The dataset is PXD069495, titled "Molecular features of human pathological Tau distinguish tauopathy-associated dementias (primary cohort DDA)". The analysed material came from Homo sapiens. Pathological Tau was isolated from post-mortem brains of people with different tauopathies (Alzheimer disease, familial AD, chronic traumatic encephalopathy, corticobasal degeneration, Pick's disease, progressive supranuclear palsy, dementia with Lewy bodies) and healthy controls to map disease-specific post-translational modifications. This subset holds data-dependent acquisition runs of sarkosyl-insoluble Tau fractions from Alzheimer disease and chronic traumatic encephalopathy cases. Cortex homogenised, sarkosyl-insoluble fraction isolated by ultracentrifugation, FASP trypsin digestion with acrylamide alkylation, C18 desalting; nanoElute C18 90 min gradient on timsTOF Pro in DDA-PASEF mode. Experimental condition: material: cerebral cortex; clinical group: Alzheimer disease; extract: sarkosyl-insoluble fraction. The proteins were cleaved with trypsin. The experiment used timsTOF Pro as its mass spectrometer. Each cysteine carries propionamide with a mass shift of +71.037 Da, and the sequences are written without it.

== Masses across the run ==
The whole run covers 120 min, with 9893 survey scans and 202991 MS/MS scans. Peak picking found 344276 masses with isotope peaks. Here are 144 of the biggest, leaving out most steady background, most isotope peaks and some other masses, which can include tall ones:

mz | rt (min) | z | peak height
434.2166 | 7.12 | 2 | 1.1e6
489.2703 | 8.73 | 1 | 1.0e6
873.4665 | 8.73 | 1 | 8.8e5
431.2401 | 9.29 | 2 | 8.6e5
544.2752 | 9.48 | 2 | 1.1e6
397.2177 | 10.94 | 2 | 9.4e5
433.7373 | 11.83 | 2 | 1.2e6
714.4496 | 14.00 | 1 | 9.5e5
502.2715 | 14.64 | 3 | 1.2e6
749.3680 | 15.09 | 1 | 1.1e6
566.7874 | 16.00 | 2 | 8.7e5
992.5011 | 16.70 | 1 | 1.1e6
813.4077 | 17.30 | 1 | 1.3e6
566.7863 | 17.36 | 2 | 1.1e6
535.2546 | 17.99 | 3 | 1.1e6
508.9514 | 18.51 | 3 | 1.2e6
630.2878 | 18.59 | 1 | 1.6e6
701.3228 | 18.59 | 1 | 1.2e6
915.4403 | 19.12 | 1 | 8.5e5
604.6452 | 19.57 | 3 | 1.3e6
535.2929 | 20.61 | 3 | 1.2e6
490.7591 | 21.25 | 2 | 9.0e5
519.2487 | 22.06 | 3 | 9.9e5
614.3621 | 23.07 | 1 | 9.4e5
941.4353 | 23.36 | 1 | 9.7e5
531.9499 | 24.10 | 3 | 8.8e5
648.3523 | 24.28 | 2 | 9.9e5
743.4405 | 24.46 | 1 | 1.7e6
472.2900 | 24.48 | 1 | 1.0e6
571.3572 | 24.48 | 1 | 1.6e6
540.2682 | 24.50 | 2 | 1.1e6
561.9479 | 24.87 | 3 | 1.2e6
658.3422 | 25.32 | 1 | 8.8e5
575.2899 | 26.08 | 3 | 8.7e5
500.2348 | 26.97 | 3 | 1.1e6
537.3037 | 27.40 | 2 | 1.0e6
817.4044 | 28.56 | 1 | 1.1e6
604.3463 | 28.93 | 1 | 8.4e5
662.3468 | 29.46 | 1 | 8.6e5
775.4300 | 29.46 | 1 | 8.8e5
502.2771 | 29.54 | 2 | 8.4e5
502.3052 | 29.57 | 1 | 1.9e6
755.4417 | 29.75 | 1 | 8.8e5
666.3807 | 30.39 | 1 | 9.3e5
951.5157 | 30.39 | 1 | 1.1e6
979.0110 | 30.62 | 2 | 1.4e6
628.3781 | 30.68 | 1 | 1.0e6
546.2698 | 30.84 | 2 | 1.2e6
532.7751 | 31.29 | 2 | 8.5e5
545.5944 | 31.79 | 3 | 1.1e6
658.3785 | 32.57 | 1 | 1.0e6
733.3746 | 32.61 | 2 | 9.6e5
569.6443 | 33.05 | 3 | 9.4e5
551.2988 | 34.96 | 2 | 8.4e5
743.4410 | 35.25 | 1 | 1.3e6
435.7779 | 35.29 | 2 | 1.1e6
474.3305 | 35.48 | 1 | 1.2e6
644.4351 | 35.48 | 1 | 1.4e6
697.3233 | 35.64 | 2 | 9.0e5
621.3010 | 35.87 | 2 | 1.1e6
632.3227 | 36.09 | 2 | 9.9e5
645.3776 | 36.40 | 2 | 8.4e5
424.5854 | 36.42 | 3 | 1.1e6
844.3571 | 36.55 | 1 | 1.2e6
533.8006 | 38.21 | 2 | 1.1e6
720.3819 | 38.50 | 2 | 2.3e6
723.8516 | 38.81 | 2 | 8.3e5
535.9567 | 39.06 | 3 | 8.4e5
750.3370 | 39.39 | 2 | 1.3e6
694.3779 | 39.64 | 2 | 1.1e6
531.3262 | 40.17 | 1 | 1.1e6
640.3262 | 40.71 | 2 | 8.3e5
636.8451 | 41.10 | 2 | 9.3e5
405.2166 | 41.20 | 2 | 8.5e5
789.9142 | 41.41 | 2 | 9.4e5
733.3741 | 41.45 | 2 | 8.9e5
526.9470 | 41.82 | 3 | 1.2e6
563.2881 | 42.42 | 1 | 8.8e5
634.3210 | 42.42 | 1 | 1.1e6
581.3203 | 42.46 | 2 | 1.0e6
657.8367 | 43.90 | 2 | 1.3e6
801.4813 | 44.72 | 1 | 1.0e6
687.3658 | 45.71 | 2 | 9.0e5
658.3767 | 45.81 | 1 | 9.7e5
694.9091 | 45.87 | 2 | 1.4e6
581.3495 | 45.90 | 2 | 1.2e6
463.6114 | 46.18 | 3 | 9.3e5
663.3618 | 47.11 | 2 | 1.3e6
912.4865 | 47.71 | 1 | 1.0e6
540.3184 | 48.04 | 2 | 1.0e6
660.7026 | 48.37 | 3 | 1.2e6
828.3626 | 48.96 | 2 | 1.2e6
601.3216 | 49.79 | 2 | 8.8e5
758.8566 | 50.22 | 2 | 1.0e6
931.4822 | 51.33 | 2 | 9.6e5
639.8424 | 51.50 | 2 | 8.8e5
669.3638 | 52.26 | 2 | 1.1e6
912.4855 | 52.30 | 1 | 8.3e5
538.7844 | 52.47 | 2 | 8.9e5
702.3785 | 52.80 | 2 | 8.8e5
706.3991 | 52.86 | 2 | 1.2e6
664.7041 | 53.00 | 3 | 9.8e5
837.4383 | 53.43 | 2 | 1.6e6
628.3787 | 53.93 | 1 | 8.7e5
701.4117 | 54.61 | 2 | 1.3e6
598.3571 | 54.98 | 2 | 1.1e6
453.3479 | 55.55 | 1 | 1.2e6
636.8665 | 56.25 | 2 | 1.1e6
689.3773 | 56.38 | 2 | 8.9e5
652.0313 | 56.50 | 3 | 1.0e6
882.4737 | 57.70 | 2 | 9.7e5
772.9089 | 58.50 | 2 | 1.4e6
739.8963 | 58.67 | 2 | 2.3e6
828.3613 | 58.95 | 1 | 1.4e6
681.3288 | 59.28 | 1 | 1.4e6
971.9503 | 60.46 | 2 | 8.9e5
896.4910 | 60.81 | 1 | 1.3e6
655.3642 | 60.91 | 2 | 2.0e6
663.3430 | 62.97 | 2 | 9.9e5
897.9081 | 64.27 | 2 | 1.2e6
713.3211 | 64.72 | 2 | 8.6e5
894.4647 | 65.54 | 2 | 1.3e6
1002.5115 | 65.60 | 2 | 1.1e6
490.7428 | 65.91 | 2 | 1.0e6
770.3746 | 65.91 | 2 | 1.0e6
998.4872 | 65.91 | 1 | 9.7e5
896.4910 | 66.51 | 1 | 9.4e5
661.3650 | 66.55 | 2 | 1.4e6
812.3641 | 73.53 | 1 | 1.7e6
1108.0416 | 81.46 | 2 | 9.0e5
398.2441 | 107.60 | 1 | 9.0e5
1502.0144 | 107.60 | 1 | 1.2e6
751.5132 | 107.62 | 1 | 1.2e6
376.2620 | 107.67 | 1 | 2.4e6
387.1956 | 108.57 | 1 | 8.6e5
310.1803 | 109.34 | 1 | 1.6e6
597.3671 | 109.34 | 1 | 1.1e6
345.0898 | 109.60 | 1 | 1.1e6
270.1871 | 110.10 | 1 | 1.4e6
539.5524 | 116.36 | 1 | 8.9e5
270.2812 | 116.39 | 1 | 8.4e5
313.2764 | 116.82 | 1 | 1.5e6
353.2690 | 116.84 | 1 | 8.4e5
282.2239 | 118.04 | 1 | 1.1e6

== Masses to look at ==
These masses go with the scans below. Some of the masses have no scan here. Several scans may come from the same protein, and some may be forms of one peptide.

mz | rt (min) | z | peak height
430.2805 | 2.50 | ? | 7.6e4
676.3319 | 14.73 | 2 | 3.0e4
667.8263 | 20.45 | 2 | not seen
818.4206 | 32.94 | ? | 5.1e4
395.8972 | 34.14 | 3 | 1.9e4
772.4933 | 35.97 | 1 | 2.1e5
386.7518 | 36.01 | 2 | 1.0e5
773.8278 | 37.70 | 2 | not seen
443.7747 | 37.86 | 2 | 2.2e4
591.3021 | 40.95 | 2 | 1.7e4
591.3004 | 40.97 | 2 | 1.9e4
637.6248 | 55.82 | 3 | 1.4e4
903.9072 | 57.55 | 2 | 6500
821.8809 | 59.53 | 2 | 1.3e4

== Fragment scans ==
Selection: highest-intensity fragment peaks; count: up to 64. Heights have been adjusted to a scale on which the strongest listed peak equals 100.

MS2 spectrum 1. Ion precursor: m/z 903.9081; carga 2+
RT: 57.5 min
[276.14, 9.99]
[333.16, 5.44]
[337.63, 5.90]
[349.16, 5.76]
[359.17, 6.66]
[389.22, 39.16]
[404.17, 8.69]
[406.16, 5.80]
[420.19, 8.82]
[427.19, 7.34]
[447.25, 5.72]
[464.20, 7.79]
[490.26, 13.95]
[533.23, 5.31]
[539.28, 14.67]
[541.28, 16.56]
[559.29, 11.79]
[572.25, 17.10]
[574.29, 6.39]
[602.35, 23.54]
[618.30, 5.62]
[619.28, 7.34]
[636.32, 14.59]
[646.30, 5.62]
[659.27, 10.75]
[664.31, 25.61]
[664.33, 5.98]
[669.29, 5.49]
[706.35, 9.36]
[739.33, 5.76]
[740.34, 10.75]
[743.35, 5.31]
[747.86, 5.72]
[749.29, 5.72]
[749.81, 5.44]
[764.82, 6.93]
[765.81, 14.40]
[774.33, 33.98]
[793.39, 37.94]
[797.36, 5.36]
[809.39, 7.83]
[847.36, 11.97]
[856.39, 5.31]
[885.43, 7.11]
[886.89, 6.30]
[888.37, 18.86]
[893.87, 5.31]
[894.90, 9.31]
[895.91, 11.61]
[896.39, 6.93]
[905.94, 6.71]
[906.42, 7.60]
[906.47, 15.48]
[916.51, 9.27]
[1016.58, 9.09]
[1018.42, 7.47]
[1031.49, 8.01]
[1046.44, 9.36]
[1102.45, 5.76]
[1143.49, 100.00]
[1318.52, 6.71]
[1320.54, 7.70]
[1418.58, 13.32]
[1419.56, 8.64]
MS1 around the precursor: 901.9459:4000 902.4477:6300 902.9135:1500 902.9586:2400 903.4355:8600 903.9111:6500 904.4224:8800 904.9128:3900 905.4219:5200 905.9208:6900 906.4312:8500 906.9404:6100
Proposed peptide: IFQTCPSANYFDCR (99%)
Peak assignments:
[276.14, 9.99] int(FQ)
[333.16, 5.44] ?
[337.63, 5.90] ?
[349.16, 5.76] y2
[359.17, 6.66] ?
[389.22, 39.16] b3
[404.17, 8.69] ?
[406.16, 5.80] ?
[420.19, 8.82] ?
[427.19, 7.34] ?
[447.25, 5.72] ?
[464.20, 7.79] y3
[490.26, 13.95] b4
[533.23, 5.31] int(PSANY)
[539.28, 14.67] ?
[541.28, 16.56] ?
[559.29, 11.79] ?
[572.25, 17.10] y9++
[574.29, 6.39] ?
[602.35, 23.54] ?
[618.30, 5.62] ?
[619.28, 7.34] ?
[636.32, 14.59] a5
[646.30, 5.62] b5-H2O
[659.27, 10.75] y10++
[664.31, 25.61] b5
[664.33, 5.98] ?
[669.29, 5.49] ?
[706.35, 9.36] ?
[739.33, 5.76] ?
[740.34, 10.75] ?
[743.35, 5.31] b6-H2O
[747.86, 5.72] ?
[749.29, 5.72] ?
[749.81, 5.44] ?
[764.82, 6.93] y12-H2O++
[765.81, 14.40] ?
[774.33, 33.98] y5
[793.39, 37.94] ?
[797.36, 5.36] ?
[809.39, 7.83] ?
[847.36, 11.97] y13++
[856.39, 5.31] ?
[885.43, 7.11] ?
[886.89, 6.30] ?
[888.37, 18.86] y6
[893.87, 5.31] ?
[894.90, 9.31] precursor-H2O++
[895.91, 11.61] ?
[896.39, 6.93] ?
[905.94, 6.71] ?
[906.42, 7.60] ?
[906.47, 15.48] ?
[916.51, 9.27] ?
[1016.58, 9.09] ?
[1018.42, 7.47] ?
[1031.49, 8.01] ?
[1046.44, 9.36] y8
[1102.45, 5.76] ?
[1143.49, 100.00] y9
[1318.52, 6.71] ?
[1320.54, 7.70] ?
[1418.58, 13.32] y11
[1419.56, 8.64] ?

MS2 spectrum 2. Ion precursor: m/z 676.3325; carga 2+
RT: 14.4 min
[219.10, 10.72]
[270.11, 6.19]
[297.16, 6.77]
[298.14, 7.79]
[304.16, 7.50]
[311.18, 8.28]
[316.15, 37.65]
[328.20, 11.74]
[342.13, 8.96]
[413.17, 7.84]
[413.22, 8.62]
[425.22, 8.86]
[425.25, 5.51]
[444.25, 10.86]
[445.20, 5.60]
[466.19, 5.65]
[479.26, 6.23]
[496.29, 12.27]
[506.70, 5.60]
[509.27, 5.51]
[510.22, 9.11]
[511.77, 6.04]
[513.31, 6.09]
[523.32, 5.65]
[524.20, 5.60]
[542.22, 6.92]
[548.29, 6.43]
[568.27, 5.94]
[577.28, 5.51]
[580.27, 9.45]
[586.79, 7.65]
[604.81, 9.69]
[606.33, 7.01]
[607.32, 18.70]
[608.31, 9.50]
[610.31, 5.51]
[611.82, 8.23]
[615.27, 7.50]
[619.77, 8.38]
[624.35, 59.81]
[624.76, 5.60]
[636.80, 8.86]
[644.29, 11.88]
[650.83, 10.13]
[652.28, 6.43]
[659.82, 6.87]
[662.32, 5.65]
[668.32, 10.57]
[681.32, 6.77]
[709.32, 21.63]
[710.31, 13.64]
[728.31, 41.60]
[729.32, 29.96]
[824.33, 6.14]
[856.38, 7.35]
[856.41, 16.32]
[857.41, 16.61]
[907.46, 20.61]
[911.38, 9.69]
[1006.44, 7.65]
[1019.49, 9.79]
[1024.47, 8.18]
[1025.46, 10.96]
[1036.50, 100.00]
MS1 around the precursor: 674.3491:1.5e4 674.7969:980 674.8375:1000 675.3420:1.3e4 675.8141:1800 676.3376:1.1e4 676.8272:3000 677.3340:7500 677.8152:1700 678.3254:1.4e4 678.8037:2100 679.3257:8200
Proposed peptide: KAQPAQPADEPAE (99%)
Peak assignments:
[219.10, 10.72] y2
[270.11, 6.19] ?
[297.16, 6.77] int(AQP)
[298.14, 7.79] y3-H2O
[304.16, 7.50] b6-NH3++
[311.18, 8.28] ?
[316.15, 37.65] y3
[328.20, 11.74] b3
[342.13, 8.96] int(DEP)
[413.17, 7.84] int(PADE)
[413.22, 8.62] ?
[425.22, 8.86] int(QPAQ)
[425.25, 5.51] b4
[444.25, 10.86] ?
[445.20, 5.60] y4
[466.19, 5.65] ?
[479.26, 6.23] b5-NH3
[496.29, 12.27] b5
[506.70, 5.60] ?
[509.27, 5.51] ?
[510.22, 9.11] int(PADEP)
[511.77, 6.04] ?
[513.31, 6.09] ?
[523.32, 5.65] ?
[524.20, 5.60] ?
[542.22, 6.92] ?
[548.29, 6.43] ?
[568.27, 5.94] ?
[577.28, 5.51] ?
[580.27, 9.45] int(PAQPAD)
[586.79, 7.65] ?
[604.81, 9.69] ?
[606.33, 7.01] b6-H2O
[607.32, 18.70] b6-NH3
[608.31, 9.50] ?
[610.31, 5.51] ?
[611.82, 8.23] ?
[615.27, 7.50] ?
[619.77, 8.38] ?
[624.35, 59.81] b6
[624.76, 5.60] ?
[636.80, 8.86] ?
[644.29, 11.88] ?
[650.83, 10.13] ?
[652.28, 6.43] ?
[659.82, 6.87] ?
[662.32, 5.65] ?
[668.32, 10.57] ?
[681.32, 6.77] ?
[709.32, 21.63] ?
[710.31, 13.64] ?
[728.31, 41.60] y7
[729.32, 29.96] ?
[824.33, 6.14] ?
[856.38, 7.35] y8
[856.41, 16.32] ?
[857.41, 16.61] ?
[907.46, 20.61] b9
[911.38, 9.69] ?
[1006.44, 7.65] y10-H2O
[1019.49, 9.79] b10-NH3
[1024.47, 8.18] y10
[1025.46, 10.96] ?
[1036.50, 100.00] b10

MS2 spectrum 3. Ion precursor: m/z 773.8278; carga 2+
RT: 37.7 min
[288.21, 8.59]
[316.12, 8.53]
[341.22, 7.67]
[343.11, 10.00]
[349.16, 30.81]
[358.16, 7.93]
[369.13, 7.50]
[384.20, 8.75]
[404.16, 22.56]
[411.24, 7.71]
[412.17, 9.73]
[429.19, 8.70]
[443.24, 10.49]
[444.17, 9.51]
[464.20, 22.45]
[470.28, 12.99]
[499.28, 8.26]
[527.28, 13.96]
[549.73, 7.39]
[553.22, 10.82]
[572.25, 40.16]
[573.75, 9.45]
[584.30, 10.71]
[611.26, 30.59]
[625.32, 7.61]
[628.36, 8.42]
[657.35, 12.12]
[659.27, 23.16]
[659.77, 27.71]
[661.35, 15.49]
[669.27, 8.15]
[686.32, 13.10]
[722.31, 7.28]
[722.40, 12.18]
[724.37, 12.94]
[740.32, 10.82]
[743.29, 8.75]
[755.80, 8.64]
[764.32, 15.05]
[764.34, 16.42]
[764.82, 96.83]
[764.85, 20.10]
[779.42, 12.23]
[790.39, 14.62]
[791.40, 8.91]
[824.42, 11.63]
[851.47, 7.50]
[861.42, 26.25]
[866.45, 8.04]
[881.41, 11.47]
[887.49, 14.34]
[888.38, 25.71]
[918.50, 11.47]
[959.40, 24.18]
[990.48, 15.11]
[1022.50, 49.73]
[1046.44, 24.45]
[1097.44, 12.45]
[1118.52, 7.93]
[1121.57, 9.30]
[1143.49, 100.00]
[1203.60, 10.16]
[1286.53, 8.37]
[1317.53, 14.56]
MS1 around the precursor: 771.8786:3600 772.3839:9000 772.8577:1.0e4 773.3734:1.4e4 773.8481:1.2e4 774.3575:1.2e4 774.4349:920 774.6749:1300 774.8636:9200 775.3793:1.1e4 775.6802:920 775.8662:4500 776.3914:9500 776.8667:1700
Compared with scan 1, this peptide measures about 260.16 Da lighter. Recurring here: scan 1's y2, y3, y6, y8, y9 and y9++.
Proposed peptide: QTCPSANYFDCR (99%)
Peak assignments:
[288.21, 8.59] ?
[316.12, 8.53] ?
[341.22, 7.67] ?
[343.11, 10.00] ?
[349.16, 30.81] y2
[358.16, 7.93] ?
[369.13, 7.50] ?
[384.20, 8.75] ?
[404.16, 22.56] b3
[411.24, 7.71] ?
[412.17, 9.73] ?
[429.19, 8.70] ?
[443.24, 10.49] ?
[444.17, 9.51] ?
[464.20, 22.45] y3
[470.28, 12.99] ?
[499.28, 8.26] ?
[527.28, 13.96] ?
[549.73, 7.39] ?
[553.22, 10.82] ?
[572.25, 40.16] y9++
[573.75, 9.45] ?
[584.30, 10.71] ?
[611.26, 30.59] y4
[625.32, 7.61] ?
[628.36, 8.42] ?
[657.35, 12.12] ?
[659.27, 23.16] b6
[659.77, 27.71] ?
[661.35, 15.49] ?
[669.27, 8.15] ?
[686.32, 13.10] ?
[722.31, 7.28] ?
[722.40, 12.18] ?
[724.37, 12.94] ?
[740.32, 10.82] ?
[743.29, 8.75] ?
[755.80, 8.64] ?
[764.32, 15.05] ?
[764.34, 16.42] ?
[764.82, 96.83] precursor-H2O++
[764.85, 20.10] ?
[779.42, 12.23] ?
[790.39, 14.62] ?
[791.40, 8.91] ?
[824.42, 11.63] ?
[851.47, 7.50] ?
[861.42, 26.25] ?
[866.45, 8.04] ?
[881.41, 11.47] ?
[887.49, 14.34] ?
[888.38, 25.71] y6
[918.50, 11.47] ?
[959.40, 24.18] y7
[990.48, 15.11] ?
[1022.50, 49.73] ?
[1046.44, 24.45] y8
[1097.44, 12.45] ?
[1118.52, 7.93] ?
[1121.57, 9.30] ?
[1143.49, 100.00] y9
[1203.60, 10.16] ?
[1286.53, 8.37] ?
[1317.53, 14.56] y10

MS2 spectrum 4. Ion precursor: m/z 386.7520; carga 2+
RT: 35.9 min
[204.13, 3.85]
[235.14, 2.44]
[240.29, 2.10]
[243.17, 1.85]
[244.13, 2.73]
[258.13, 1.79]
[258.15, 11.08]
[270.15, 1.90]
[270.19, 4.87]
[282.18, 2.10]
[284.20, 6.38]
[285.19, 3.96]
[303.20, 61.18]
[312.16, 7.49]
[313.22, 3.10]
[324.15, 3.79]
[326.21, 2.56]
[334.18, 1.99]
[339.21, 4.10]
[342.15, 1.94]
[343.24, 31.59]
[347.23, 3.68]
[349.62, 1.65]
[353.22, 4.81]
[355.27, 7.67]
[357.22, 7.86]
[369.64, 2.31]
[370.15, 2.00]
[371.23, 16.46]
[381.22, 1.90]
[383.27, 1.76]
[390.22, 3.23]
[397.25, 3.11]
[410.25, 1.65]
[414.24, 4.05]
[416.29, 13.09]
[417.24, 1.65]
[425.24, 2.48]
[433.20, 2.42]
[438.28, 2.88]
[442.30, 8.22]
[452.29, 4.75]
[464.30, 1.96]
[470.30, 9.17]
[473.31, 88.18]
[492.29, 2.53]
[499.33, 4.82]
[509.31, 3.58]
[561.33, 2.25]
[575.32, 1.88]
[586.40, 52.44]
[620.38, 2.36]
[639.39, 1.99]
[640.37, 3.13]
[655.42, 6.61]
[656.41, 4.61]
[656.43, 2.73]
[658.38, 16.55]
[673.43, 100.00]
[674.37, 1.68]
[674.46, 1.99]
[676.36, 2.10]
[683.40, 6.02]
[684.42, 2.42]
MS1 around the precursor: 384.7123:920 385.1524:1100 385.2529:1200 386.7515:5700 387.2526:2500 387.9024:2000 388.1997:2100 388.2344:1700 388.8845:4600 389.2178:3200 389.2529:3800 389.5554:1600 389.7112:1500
Proposed peptide: VSIGIVGK (99%)
Peak assignments:
[204.13, 3.85] y2
[235.14, 2.44] ?
[240.29, 2.10] ?
[243.17, 1.85] ?
[244.13, 2.73] ?
[258.13, 1.79] ?
[258.15, 11.08] int(SIG)
[270.15, 1.90] ?
[270.19, 4.87] ?
[282.18, 2.10] b3-H2O
[284.20, 6.38] int(IGI)
[285.19, 3.96] y3-H2O
[303.20, 61.18] y3
[312.16, 7.49] ?
[313.22, 3.10] ?
[324.15, 3.79] ?
[326.21, 2.56] ?
[334.18, 1.99] ?
[339.21, 4.10] b4-H2O
[342.15, 1.94] ?
[343.24, 31.59] ?
[347.23, 3.68] ?
[349.62, 1.65] ?
[353.22, 4.81] ?
[355.27, 7.67] ?
[357.22, 7.86] b4
[369.64, 2.31] ?
[370.15, 2.00] ?
[371.23, 16.46] int(SIGI)
[381.22, 1.90] ?
[383.27, 1.76] int(IGIV)
[390.22, 3.23] ?
[397.25, 3.11] ?
[410.25, 1.65] ?
[414.24, 4.05] ?
[416.29, 13.09] y4
[417.24, 1.65] ?
[425.24, 2.48] ?
[433.20, 2.42] ?
[438.28, 2.88] ?
[442.30, 8.22] a5
[452.29, 4.75] b5-H2O
[464.30, 1.96] ?
[470.30, 9.17] b5
[473.31, 88.18] y5
[492.29, 2.53] ?
[499.33, 4.82] ?
[509.31, 3.58] ?
[561.33, 2.25] ?
[575.32, 1.88] ?
[586.40, 52.44] y6
[620.38, 2.36] ?
[639.39, 1.99] ?
[640.37, 3.13] ?
[655.42, 6.61] y7-H2O
[656.41, 4.61] ?
[656.43, 2.73] ?
[658.38, 16.55] ?
[673.43, 100.00] y7
[674.37, 1.68] ?
[674.46, 1.99] ?
[676.36, 2.10] ?
[683.40, 6.02] ?
[684.42, 2.42] ?

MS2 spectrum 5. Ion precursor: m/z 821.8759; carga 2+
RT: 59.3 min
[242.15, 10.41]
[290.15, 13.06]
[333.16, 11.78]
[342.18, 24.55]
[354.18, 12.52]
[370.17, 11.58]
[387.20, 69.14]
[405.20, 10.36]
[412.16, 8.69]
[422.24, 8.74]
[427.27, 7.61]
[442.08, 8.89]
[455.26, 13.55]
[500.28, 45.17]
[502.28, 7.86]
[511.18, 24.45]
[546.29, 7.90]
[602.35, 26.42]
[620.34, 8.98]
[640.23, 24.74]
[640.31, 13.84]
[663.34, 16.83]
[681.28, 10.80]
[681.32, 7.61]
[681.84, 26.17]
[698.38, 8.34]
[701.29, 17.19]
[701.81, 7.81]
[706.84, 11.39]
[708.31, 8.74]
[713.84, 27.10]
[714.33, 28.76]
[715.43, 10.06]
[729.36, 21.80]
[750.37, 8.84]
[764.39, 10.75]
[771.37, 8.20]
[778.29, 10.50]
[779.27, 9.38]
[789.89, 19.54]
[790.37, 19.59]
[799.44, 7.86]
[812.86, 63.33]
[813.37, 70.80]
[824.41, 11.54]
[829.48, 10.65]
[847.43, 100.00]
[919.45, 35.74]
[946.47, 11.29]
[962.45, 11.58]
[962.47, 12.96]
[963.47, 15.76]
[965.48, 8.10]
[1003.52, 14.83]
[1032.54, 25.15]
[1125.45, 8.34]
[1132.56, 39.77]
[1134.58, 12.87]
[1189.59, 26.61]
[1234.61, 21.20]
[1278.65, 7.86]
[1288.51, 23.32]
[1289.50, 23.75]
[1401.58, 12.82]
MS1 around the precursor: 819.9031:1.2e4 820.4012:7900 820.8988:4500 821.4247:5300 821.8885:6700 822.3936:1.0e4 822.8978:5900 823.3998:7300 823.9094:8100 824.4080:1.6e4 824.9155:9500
Proposed peptide: SEFM[+15.9949]ECNLNELVK (99%)
Peak assignments:
[242.15, 10.41] ?
[290.15, 13.06] ?
[333.16, 11.78] ?
[342.18, 24.55] int(NLN)
[354.18, 12.52] ?
[370.17, 11.58] ?
[387.20, 69.14] ?
[405.20, 10.36] ?
[412.16, 8.69] ?
[422.24, 8.74] ?
[427.27, 7.61] ?
[442.08, 8.89] ?
[455.26, 13.55] ?
[500.28, 45.17] ?
[502.28, 7.86] ?
[511.18, 24.45] b4
[546.29, 7.90] ?
[602.35, 26.42] y5
[620.34, 8.98] ?
[640.23, 24.74] b5
[640.31, 13.84] y10++
[663.34, 16.83] ?
[681.28, 10.80] ?
[681.32, 7.61] ?
[681.84, 26.17] y11-CH4SO++
[698.38, 8.34] ?
[701.29, 17.19] ?
[701.81, 7.81] ?
[706.84, 11.39] ?
[708.31, 8.74] ?
[713.84, 27.10] y11++
[714.33, 28.76] y11++ isotope
[715.43, 10.06] y6
[729.36, 21.80] ?
[750.37, 8.84] ?
[764.39, 10.75] ?
[771.37, 8.20] ?
[778.29, 10.50] ?
[779.27, 9.38] ?
[789.89, 19.54] ?
[790.37, 19.59] ?
[799.44, 7.86] ?
[812.86, 63.33] precursor-H2O++
[813.37, 70.80] precursor-NH3++
[824.41, 11.54] ?
[829.48, 10.65] y7
[847.43, 100.00] ?
[919.45, 35.74] ?
[946.47, 11.29] ?
[962.45, 11.58] ?
[962.47, 12.96] ?
[963.47, 15.76] ?
[965.48, 8.10] ?
[1003.52, 14.83] y8
[1032.54, 25.15] ?
[1125.45, 8.34] ?
[1132.56, 39.77] y9
[1134.58, 12.87] ?
[1189.59, 26.61] ?
[1234.61, 21.20] ?
[1278.65, 7.86] ?
[1288.51, 23.32] ?
[1289.50, 23.75] ?
[1401.58, 12.82] ?

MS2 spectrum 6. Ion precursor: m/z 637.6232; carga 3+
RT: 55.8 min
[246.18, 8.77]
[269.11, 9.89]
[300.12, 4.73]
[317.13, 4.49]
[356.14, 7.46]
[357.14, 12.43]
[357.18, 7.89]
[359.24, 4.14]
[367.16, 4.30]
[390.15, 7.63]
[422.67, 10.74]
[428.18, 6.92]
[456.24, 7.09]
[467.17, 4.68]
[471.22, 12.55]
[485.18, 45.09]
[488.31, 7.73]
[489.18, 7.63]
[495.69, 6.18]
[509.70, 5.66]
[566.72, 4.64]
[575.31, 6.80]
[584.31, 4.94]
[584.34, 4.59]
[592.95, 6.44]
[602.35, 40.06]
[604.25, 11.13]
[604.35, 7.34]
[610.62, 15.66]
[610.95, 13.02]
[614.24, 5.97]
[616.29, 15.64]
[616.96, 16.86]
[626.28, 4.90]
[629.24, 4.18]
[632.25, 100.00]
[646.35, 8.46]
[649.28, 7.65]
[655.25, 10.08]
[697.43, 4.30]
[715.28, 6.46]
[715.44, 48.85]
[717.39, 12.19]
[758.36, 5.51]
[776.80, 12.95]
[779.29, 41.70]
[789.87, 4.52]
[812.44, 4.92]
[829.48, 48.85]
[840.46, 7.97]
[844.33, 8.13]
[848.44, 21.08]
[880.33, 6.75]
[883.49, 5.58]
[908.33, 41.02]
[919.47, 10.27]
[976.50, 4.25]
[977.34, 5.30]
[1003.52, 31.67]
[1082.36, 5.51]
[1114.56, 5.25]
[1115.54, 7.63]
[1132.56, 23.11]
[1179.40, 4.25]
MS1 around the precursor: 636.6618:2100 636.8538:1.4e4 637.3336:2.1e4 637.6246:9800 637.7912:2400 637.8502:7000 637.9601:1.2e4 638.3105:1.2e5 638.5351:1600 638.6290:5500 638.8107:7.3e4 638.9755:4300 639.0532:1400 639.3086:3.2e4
Against scan 5, this peptide measures about 268.11 Da heavier. The peaks in common include scan 5's y5, y6, y7, y8 and y9. Shifted by that mass: scan 5's b4 to 779.29 (b6 here), b5 to 908.33 (b7 here).
Proposed peptide: HMSEFM[+15.9949]ECNLNELVK (99%)
Peak assignments:
[246.18, 8.77] y2
[269.11, 9.89] b2
[300.12, 4.73] ?
[317.13, 4.49] ?
[356.14, 7.46] b3
[357.14, 12.43] ?
[357.18, 7.89] int(LNE)
[359.24, 4.14] ?
[367.16, 4.30] ?
[390.15, 7.63] b6++
[422.67, 10.74] ?
[428.18, 6.92] ?
[456.24, 7.09] ?
[467.17, 4.68] b4-H2O
[471.22, 12.55] int(NLNE)
[485.18, 45.09] b4
[488.31, 7.73] y4
[489.18, 7.63] ?
[495.69, 6.18] ?
[509.70, 5.66] ?
[566.72, 4.64] ?
[575.31, 6.80] ?
[584.31, 4.94] ?
[584.34, 4.59] y5-H2O
[592.95, 6.44] ?
[602.35, 40.06] y5
[604.25, 11.13] ?
[604.35, 7.34] ?
[610.62, 15.66] ?
[610.95, 13.02] ?
[614.24, 5.97] b5-H2O
[616.29, 15.64] precursor-CH4SO+++
[616.96, 16.86] ?
[626.28, 4.90] ?
[629.24, 4.18] ?
[632.25, 100.00] b5
[646.35, 8.46] ?
[649.28, 7.65] ?
[655.25, 10.08] b10++
[697.43, 4.30] y6-H2O
[715.28, 6.46] ?
[715.44, 48.85] y6
[717.39, 12.19] ?
[758.36, 5.51] ?
[776.80, 12.95] b12++
[779.29, 41.70] b6
[789.87, 4.52] ?
[812.44, 4.92] y7-NH3
[829.48, 48.85] y7
[840.46, 7.97] ?
[844.33, 8.13] b7-CH4SO
[848.44, 21.08] ?
[880.33, 6.75] ?
[883.49, 5.58] ?
[908.33, 41.02] b7
[919.47, 10.27] ?
[976.50, 4.25] ?
[977.34, 5.30] ?
[1003.52, 31.67] y8
[1082.36, 5.51] b8
[1114.56, 5.25] y9-H2O
[1115.54, 7.63] y9-NH3
[1132.56, 23.11] y9
[1179.40, 4.25] b9-NH3

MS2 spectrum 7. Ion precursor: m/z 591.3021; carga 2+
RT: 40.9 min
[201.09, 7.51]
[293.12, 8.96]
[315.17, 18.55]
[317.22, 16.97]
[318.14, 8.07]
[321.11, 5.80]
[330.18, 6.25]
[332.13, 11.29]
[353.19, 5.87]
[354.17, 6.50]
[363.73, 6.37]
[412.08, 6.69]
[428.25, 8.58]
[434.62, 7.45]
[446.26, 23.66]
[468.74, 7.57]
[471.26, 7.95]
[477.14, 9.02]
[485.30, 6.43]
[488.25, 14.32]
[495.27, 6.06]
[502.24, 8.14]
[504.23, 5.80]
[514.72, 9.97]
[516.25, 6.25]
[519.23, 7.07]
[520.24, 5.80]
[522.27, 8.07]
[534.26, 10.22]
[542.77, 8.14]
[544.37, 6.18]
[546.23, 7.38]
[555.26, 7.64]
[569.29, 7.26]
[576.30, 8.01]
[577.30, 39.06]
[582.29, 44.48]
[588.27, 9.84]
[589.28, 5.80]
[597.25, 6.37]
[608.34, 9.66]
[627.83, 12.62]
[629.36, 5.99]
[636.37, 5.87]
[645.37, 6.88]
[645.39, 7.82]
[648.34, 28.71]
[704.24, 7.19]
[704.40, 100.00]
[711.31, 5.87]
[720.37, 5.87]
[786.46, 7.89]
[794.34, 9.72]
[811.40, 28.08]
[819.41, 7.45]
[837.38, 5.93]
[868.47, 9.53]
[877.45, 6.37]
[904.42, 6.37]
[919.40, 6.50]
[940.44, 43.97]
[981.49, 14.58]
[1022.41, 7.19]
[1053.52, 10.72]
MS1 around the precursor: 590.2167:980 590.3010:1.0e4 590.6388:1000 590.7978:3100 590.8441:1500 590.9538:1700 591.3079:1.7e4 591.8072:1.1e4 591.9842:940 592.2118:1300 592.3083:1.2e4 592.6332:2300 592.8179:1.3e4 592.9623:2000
Proposed peptide: QIEYAMEAVK (99%)
Peak assignments:
[201.09, 7.51] ?
[293.12, 8.96] ?
[315.17, 18.55] ?
[317.22, 16.97] y3
[318.14, 8.07] ?
[321.11, 5.80] ?
[330.18, 6.25] ?
[332.13, 11.29] int(AME)
[353.19, 5.87] b3-H2O
[354.17, 6.50] b3-NH3
[363.73, 6.37] ?
[412.08, 6.69] ?
[428.25, 8.58] y4-H2O
[434.62, 7.45] ?
[446.26, 23.66] y4
[468.74, 7.57] ?
[471.26, 7.95] ?
[477.14, 9.02] ?
[485.30, 6.43] ?
[488.25, 14.32] ?
[495.27, 6.06] ?
[502.24, 8.14] ?
[504.23, 5.80] ?
[514.72, 9.97] ?
[516.25, 6.25] b4-H2O
[519.23, 7.07] ?
[520.24, 5.80] ?
[522.27, 8.07] ?
[534.26, 10.22] b4
[542.77, 8.14] ?
[544.37, 6.18] ?
[546.23, 7.38] ?
[555.26, 7.64] ?
[569.29, 7.26] ?
[576.30, 8.01] ?
[577.30, 39.06] y5
[582.29, 44.48] precursor-H2O++
[588.27, 9.84] b5-NH3
[589.28, 5.80] ?
[597.25, 6.37] ?
[608.34, 9.66] ?
[627.83, 12.62] ?
[629.36, 5.99] ?
[636.37, 5.87] ?
[645.37, 6.88] ?
[645.39, 7.82] ?
[648.34, 28.71] y6
[704.24, 7.19] ?
[704.40, 100.00] ?
[711.31, 5.87] ?
[720.37, 5.87] ?
[786.46, 7.89] ?
[794.34, 9.72] ?
[811.40, 28.08] y7
[819.41, 7.45] ?
[837.38, 5.93] ?
[868.47, 9.53] ?
[877.45, 6.37] ?
[904.42, 6.37] ?
[919.40, 6.50] b8-NH3
[940.44, 43.97] y8
[981.49, 14.58] ?
[1022.41, 7.19] ?
[1053.52, 10.72] y9

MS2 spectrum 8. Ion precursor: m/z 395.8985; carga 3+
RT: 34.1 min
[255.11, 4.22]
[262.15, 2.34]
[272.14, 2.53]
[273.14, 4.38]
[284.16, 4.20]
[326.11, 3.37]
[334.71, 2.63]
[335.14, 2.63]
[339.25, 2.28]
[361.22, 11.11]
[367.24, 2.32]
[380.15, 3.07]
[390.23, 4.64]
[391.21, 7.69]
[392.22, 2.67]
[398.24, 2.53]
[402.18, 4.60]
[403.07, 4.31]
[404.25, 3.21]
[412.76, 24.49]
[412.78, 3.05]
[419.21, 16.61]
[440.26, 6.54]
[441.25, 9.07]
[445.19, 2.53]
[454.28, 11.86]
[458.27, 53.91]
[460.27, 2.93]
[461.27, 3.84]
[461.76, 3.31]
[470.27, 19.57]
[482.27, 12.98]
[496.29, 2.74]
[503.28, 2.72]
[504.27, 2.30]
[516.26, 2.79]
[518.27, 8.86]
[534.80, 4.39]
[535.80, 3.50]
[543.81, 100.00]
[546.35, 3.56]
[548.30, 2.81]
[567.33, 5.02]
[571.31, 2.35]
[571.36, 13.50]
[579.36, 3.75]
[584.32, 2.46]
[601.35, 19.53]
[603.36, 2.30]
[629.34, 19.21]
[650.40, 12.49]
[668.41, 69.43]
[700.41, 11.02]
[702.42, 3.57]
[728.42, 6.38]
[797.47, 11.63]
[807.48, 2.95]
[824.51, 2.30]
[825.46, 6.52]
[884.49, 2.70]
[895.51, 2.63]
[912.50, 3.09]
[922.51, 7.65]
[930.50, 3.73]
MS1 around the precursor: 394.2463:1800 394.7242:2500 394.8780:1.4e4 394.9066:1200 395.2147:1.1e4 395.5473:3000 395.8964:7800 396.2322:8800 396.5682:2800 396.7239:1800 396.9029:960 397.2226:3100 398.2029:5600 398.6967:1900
Proposed peptide: VFDRPLPVSR (99%)
Peak assignments:
[255.11, 4.22] ?
[262.15, 2.34] y2
[272.14, 2.53] int(DR)
[273.14, 4.38] ?
[284.16, 4.20] int(PVS)
[326.11, 3.37] ?
[334.71, 2.63] y6++
[335.14, 2.63] ?
[339.25, 2.28] ?
[361.22, 11.11] y3
[367.24, 2.32] ?
[380.15, 3.07] ?
[390.23, 4.64] precursor-NH3+++
[391.21, 7.69] ?
[392.22, 2.67] ?
[398.24, 2.53] ?
[402.18, 4.60] ?
[403.07, 4.31] ?
[404.25, 3.21] y7-NH3++
[412.76, 24.49] y7++
[412.78, 3.05] ?
[419.21, 16.61] int(FDR)
[440.26, 6.54] y4-H2O
[441.25, 9.07] y4-NH3
[445.19, 2.53] ?
[454.28, 11.86] ?
[458.27, 53.91] y4
[460.27, 2.93] ?
[461.27, 3.84] y8-H2O++
[461.76, 3.31] y8-NH3++
[470.27, 19.57] y8++
[482.27, 12.98] int(DRPL)
[496.29, 2.74] ?
[503.28, 2.72] ?
[504.27, 2.30] ?
[516.26, 2.79] int(FDRP)
[518.27, 8.86] b4
[534.80, 4.39] y9-H2O++
[535.80, 3.50] ?
[543.81, 100.00] y9++
[546.35, 3.56] ?
[548.30, 2.81] ?
[567.33, 5.02] ?
[571.31, 2.35] ?
[571.36, 13.50] y5
[579.36, 3.75] ?
[584.32, 2.46] ?
[601.35, 19.53] ?
[603.36, 2.30] ?
[629.34, 19.21] ?
[650.40, 12.49] y6-H2O
[668.41, 69.43] y6
[700.41, 11.02] a6
[702.42, 3.57] ?
[728.42, 6.38] b6
[797.47, 11.63] a7
[807.48, 2.95] y7-NH3
[824.51, 2.30] y7
[825.46, 6.52] b7
[884.49, 2.70] ?
[895.51, 2.63] ?
[912.50, 3.09] ?
[922.51, 7.65] y8-NH3
[930.50, 3.73] ?

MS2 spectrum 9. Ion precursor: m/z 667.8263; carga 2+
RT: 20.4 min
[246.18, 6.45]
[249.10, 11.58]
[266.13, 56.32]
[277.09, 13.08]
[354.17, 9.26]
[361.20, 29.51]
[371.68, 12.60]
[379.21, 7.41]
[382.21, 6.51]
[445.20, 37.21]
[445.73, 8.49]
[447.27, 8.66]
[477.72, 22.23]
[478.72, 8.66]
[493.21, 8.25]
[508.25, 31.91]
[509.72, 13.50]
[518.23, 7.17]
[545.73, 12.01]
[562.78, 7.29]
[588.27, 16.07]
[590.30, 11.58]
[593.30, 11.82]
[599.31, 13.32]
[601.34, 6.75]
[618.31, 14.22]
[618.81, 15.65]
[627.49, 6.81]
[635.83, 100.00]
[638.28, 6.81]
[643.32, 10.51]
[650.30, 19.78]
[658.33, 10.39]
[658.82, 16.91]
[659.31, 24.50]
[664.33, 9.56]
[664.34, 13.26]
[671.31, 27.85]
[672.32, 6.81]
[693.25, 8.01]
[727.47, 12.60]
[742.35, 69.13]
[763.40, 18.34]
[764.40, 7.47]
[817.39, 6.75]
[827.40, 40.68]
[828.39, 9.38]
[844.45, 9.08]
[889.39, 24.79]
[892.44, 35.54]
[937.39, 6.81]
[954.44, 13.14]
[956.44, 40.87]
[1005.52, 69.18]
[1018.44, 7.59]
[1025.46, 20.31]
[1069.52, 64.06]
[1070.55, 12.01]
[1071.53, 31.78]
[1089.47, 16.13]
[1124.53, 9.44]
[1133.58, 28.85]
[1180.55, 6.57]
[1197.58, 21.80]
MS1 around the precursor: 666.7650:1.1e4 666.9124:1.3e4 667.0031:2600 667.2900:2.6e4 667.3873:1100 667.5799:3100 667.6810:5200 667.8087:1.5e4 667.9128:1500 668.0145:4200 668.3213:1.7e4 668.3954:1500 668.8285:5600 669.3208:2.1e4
Proposed peptide: HQIEYAM[+15.9949]EAVK (99%)
Peak assignments:
[246.18, 6.45] y2
[249.10, 11.58] b2-NH3
[266.13, 56.32] b2
[277.09, 13.08] int(M[+15.9949]E)
[354.17, 9.26] ?
[361.20, 29.51] b3-H2O
[371.68, 12.60] b6++
[379.21, 7.41] b3
[382.21, 6.51] ?
[445.20, 37.21] b7++
[445.73, 8.49] ?
[447.27, 8.66] ?
[477.72, 22.23] ?
[478.72, 8.66] y8++
[493.21, 8.25] ?
[508.25, 31.91] b4
[509.72, 13.50] b8++
[518.23, 7.17] ?
[545.73, 12.01] ?
[562.78, 7.29] ?
[588.27, 16.07] ?
[590.30, 11.58] y10-H2O++
[593.30, 11.82] y5
[599.31, 13.32] ?
[601.34, 6.75] ?
[618.31, 14.22] ?
[618.81, 15.65] ?
[627.49, 6.81] ?
[635.83, 100.00] precursor-CH4SO++
[638.28, 6.81] ?
[643.32, 10.51] a5
[650.30, 19.78] ?
[658.33, 10.39] ?
[658.82, 16.91] precursor-H2O++
[659.31, 24.50] precursor-NH3++
[664.33, 9.56] y6
[664.34, 13.26] ?
[671.31, 27.85] b5
[672.32, 6.81] ?
[693.25, 8.01] ?
[727.47, 12.60] ?
[742.35, 69.13] b6
[763.40, 18.34] ?
[764.40, 7.47] ?
[817.39, 6.75] ?
[827.40, 40.68] y7
[828.39, 9.38] ?
[844.45, 9.08] ?
[889.39, 24.79] b7
[892.44, 35.54] y8-CH4SO
[937.39, 6.81] ?
[954.44, 13.14] b8-CH4SO
[956.44, 40.87] y8
[1005.52, 69.18] y9-CH4SO
[1018.44, 7.59] b8
[1025.46, 20.31] ?
[1069.52, 64.06] y9
[1070.55, 12.01] ?
[1071.53, 31.78] ?
[1089.47, 16.13] b9
[1124.53, 9.44] b10-CH4SO
[1133.58, 28.85] y10-CH4SO
[1180.55, 6.57] y10-NH3
[1197.58, 21.80] y10

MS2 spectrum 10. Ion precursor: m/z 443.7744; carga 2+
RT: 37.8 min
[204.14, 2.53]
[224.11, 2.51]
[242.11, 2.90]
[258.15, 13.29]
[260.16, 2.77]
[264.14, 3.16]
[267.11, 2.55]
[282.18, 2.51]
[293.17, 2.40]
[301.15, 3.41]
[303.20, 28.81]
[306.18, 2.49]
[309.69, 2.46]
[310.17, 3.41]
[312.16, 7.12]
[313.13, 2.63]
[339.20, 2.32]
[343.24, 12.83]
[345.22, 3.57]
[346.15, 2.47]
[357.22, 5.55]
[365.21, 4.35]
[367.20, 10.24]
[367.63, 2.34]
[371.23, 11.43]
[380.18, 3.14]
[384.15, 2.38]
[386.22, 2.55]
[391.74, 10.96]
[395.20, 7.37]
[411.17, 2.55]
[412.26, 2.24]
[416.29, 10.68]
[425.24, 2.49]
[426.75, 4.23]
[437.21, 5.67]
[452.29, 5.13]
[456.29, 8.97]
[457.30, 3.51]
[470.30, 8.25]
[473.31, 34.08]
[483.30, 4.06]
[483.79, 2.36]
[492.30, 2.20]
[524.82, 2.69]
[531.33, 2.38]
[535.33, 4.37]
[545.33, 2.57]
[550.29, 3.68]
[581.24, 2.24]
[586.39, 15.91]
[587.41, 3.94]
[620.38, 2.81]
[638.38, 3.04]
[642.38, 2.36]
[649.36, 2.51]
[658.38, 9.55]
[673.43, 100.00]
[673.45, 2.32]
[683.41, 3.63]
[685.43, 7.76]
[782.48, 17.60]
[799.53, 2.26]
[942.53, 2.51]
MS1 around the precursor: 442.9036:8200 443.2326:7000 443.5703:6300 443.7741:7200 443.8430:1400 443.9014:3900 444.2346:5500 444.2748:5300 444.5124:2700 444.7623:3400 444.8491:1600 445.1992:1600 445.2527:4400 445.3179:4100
Against scan 4, the neutral mass is about 114.04 Da heavier. Recurring here: scan 4's y2, y3, y4, y5, y6 and y7.
Proposed peptide: NVSIGIVGK (99%)
Peak assignments:
[204.14, 2.53] y2
[224.11, 2.51] ?
[242.11, 2.90] ?
[258.15, 13.29] int(SIG)
[260.16, 2.77] ?
[264.14, 3.16] ?
[267.11, 2.55] ?
[282.18, 2.51] ?
[293.17, 2.40] ?
[301.15, 3.41] ?
[303.20, 28.81] y3
[306.18, 2.49] ?
[309.69, 2.46] ?
[310.17, 3.41] ?
[312.16, 7.12] ?
[313.13, 2.63] ?
[339.20, 2.32] ?
[343.24, 12.83] ?
[345.22, 3.57] ?
[346.15, 2.47] ?
[357.22, 5.55] int(VSIG)
[365.21, 4.35] ?
[367.20, 10.24] ?
[367.63, 2.34] ?
[371.23, 11.43] int(SIGI)
[380.18, 3.14] ?
[384.15, 2.38] ?
[386.22, 2.55] ?
[391.74, 10.96] ?
[395.20, 7.37] ?
[411.17, 2.55] ?
[412.26, 2.24] ?
[416.29, 10.68] y4
[425.24, 2.49] ?
[426.75, 4.23] ?
[437.21, 5.67] ?
[452.29, 5.13] ?
[456.29, 8.97] ?
[457.30, 3.51] ?
[470.30, 8.25] ?
[473.31, 34.08] y5
[483.30, 4.06] ?
[483.79, 2.36] ?
[492.30, 2.20] ?
[524.82, 2.69] ?
[531.33, 2.38] ?
[535.33, 4.37] ?
[545.33, 2.57] ?
[550.29, 3.68] ?
[581.24, 2.24] ?
[586.39, 15.91] y6
[587.41, 3.94] ?
[620.38, 2.81] ?
[638.38, 3.04] ?
[642.38, 2.36] ?
[649.36, 2.51] ?
[658.38, 9.55] ?
[673.43, 100.00] y7
[673.45, 2.32] ?
[683.41, 3.63] b7
[685.43, 7.76] ?
[782.48, 17.60] ?
[799.53, 2.26] ?
[942.53, 2.51] ?

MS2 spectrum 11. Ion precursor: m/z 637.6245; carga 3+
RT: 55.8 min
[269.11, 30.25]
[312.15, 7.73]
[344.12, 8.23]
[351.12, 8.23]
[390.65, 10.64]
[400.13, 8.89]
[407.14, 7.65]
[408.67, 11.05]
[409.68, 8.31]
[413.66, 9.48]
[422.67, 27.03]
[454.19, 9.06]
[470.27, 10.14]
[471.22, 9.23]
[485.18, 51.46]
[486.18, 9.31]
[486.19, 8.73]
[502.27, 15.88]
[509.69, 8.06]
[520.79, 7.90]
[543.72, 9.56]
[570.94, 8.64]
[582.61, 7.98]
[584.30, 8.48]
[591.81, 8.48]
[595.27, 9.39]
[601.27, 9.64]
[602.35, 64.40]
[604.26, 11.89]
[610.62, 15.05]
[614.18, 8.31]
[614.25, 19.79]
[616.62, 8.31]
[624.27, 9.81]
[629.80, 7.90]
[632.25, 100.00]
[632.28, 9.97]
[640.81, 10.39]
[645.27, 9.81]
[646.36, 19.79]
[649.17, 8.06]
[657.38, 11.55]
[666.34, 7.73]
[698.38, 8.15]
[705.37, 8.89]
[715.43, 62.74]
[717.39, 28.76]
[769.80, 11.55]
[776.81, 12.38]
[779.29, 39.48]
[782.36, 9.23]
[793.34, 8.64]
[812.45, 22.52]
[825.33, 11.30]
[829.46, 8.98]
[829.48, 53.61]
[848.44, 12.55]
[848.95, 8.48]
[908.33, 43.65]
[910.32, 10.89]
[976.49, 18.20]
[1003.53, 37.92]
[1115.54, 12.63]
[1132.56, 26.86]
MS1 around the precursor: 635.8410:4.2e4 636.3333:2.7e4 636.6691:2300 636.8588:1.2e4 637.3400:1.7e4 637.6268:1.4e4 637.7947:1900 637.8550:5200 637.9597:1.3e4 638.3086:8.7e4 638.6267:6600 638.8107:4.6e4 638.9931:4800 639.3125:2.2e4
The same precursor as scan 6 and at about the same time. Shared peaks include scan 6's b6, b7, b12++, y5, y6, y7, y8 and y9.
Proposed peptide: HMSEFM[+15.9949]ECNLNELVK (99%)
Peak assignments:
[269.11, 30.25] b2
[312.15, 7.73] ?
[344.12, 8.23] ?
[351.12, 8.23] ?
[390.65, 10.64] ?
[400.13, 8.89] ?
[407.14, 7.65] ?
[408.67, 11.05] ?
[409.68, 8.31] ?
[413.66, 9.48] ?
[422.67, 27.03] ?
[454.19, 9.06] ?
[470.27, 10.14] int(LNEL)
[471.22, 9.23] ?
[485.18, 51.46] b4
[486.18, 9.31] ?
[486.19, 8.73] ?
[502.27, 15.88] y8++
[509.69, 8.06] ?
[520.79, 7.90] ?
[543.72, 9.56] ?
[570.94, 8.64] ?
[582.61, 7.98] ?
[584.30, 8.48] ?
[591.81, 8.48] ?
[595.27, 9.39] ?
[601.27, 9.64] ?
[602.35, 64.40] y5
[604.26, 11.89] a5
[610.62, 15.05] ?
[614.18, 8.31] ?
[614.25, 19.79] b5-H2O
[616.62, 8.31] ?
[624.27, 9.81] ?
[629.80, 7.90] ?
[632.25, 100.00] b5
[632.28, 9.97] ?
[640.81, 10.39] ?
[645.27, 9.81] ?
[646.36, 19.79] ?
[649.17, 8.06] ?
[657.38, 11.55] ?
[666.34, 7.73] ?
[698.38, 8.15] ?
[705.37, 8.89] ?
[715.43, 62.74] y6
[717.39, 28.76] ?
[769.80, 11.55] ?
[776.81, 12.38] b12++
[779.29, 39.48] b6
[782.36, 9.23] ?
[793.34, 8.64] ?
[812.45, 22.52] y7-NH3
[825.33, 11.30] ?
[829.46, 8.98] ?
[829.48, 53.61] y7
[848.44, 12.55] ?
[848.95, 8.48] ?
[908.33, 43.65] b7
[910.32, 10.89] ?
[976.49, 18.20] ?
[1003.53, 37.92] y8
[1115.54, 12.63] y9-NH3
[1132.56, 26.86] y9

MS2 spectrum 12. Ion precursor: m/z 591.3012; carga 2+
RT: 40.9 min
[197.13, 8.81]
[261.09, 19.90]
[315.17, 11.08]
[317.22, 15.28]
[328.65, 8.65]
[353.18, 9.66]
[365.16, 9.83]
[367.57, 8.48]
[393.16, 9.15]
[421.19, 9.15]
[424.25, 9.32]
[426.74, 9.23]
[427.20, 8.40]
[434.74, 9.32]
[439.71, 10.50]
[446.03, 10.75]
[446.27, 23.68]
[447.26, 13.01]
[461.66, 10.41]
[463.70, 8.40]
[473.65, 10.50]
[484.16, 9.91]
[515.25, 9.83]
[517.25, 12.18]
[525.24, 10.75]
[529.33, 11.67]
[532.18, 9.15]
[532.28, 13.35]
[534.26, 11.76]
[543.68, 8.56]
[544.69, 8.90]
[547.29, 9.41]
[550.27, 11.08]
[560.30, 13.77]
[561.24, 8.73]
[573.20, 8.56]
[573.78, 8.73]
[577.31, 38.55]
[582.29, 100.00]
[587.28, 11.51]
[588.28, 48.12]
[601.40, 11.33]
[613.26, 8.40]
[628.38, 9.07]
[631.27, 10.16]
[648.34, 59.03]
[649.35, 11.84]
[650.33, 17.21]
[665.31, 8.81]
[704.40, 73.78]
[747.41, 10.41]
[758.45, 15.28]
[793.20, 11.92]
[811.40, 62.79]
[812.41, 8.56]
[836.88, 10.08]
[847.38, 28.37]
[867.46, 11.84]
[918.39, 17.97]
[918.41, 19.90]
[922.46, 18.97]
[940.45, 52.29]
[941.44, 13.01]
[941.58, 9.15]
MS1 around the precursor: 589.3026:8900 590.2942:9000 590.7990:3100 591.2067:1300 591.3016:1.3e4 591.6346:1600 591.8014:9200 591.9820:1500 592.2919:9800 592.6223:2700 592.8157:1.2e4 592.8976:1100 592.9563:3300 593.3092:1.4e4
The same precursor as scan 7 and at about the same time. Shared peaks include that scan's b4, y3, y4, y5, y6, y7 and y8.
Proposed peptide: QIEYAMEAVK (99%)
Peak assignments:
[197.13, 8.81] ?
[261.09, 19.90] int(ME)
[315.17, 11.08] ?
[317.22, 15.28] y3
[328.65, 8.65] ?
[353.18, 9.66] b3-H2O
[365.16, 9.83] ?
[367.57, 8.48] ?
[393.16, 9.15] ?
[421.19, 9.15] ?
[424.25, 9.32] ?
[426.74, 9.23] ?
[427.20, 8.40] ?
[434.74, 9.32] ?
[439.71, 10.50] ?
[446.03, 10.75] ?
[446.27, 23.68] y4
[447.26, 13.01] ?
[461.66, 10.41] ?
[463.70, 8.40] ?
[473.65, 10.50] ?
[484.16, 9.91] ?
[515.25, 9.83] ?
[517.25, 12.18] ?
[525.24, 10.75] ?
[529.33, 11.67] ?
[532.18, 9.15] ?
[532.28, 13.35] ?
[534.26, 11.76] b4
[543.68, 8.56] ?
[544.69, 8.90] ?
[547.29, 9.41] ?
[550.27, 11.08] ?
[560.30, 13.77] ?
[561.24, 8.73] ?
[573.20, 8.56] ?
[573.78, 8.73] ?
[577.31, 38.55] y5
[582.29, 100.00] precursor-H2O++
[587.28, 11.51] b5-H2O
[588.28, 48.12] b5-NH3
[601.40, 11.33] ?
[613.26, 8.40] ?
[628.38, 9.07] ?
[631.27, 10.16] ?
[648.34, 59.03] y6
[649.35, 11.84] ?
[650.33, 17.21] ?
[665.31, 8.81] ?
[704.40, 73.78] ?
[747.41, 10.41] ?
[758.45, 15.28] ?
[793.20, 11.92] ?
[811.40, 62.79] y7
[812.41, 8.56] ?
[836.88, 10.08] ?
[847.38, 28.37] b7-H2O
[867.46, 11.84] ?
[918.39, 17.97] b8-H2O
[918.41, 19.90] ?
[922.46, 18.97] y8-H2O
[940.45, 52.29] y8
[941.44, 13.01] ?
[941.58, 9.15] ?

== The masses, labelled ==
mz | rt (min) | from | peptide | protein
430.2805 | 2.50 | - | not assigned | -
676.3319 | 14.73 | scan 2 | KAQPAQPADEPAE | PSMA1
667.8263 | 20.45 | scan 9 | HQIEYAM[+15.9949]EAVK | PSMA1
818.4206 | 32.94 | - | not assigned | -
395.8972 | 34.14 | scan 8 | VFDRPLPVSR | PSMA1
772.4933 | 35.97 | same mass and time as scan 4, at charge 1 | VSIGIVGK | PSMA1
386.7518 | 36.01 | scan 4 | VSIGIVGK | PSMA1
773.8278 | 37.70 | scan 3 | QTCPSANYFDCR | PSMA1
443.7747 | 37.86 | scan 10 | NVSIGIVGK | PSMA1
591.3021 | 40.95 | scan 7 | QIEYAMEAVK | PSMA1
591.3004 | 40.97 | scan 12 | QIEYAMEAVK | PSMA1
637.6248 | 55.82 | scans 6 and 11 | HMSEFM[+15.9949]ECNLNELVK | PSMA1
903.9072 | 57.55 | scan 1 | IFQTCPSANYFDCR | PSMA1
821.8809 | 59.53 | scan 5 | SEFM[+15.9949]ECNLNELVK | PSMA1

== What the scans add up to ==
- Scans 1, 2, 3, 4, 5, 6, 7, 8, 9, 10, 11 and 12: 10 peptides of Proteasome subunit alpha type-1 (PSMA1, P25786). These scans cover residues 20-30, 98-107, 144-157, 175-189, 209-217 and 243-255 of its 263 residues.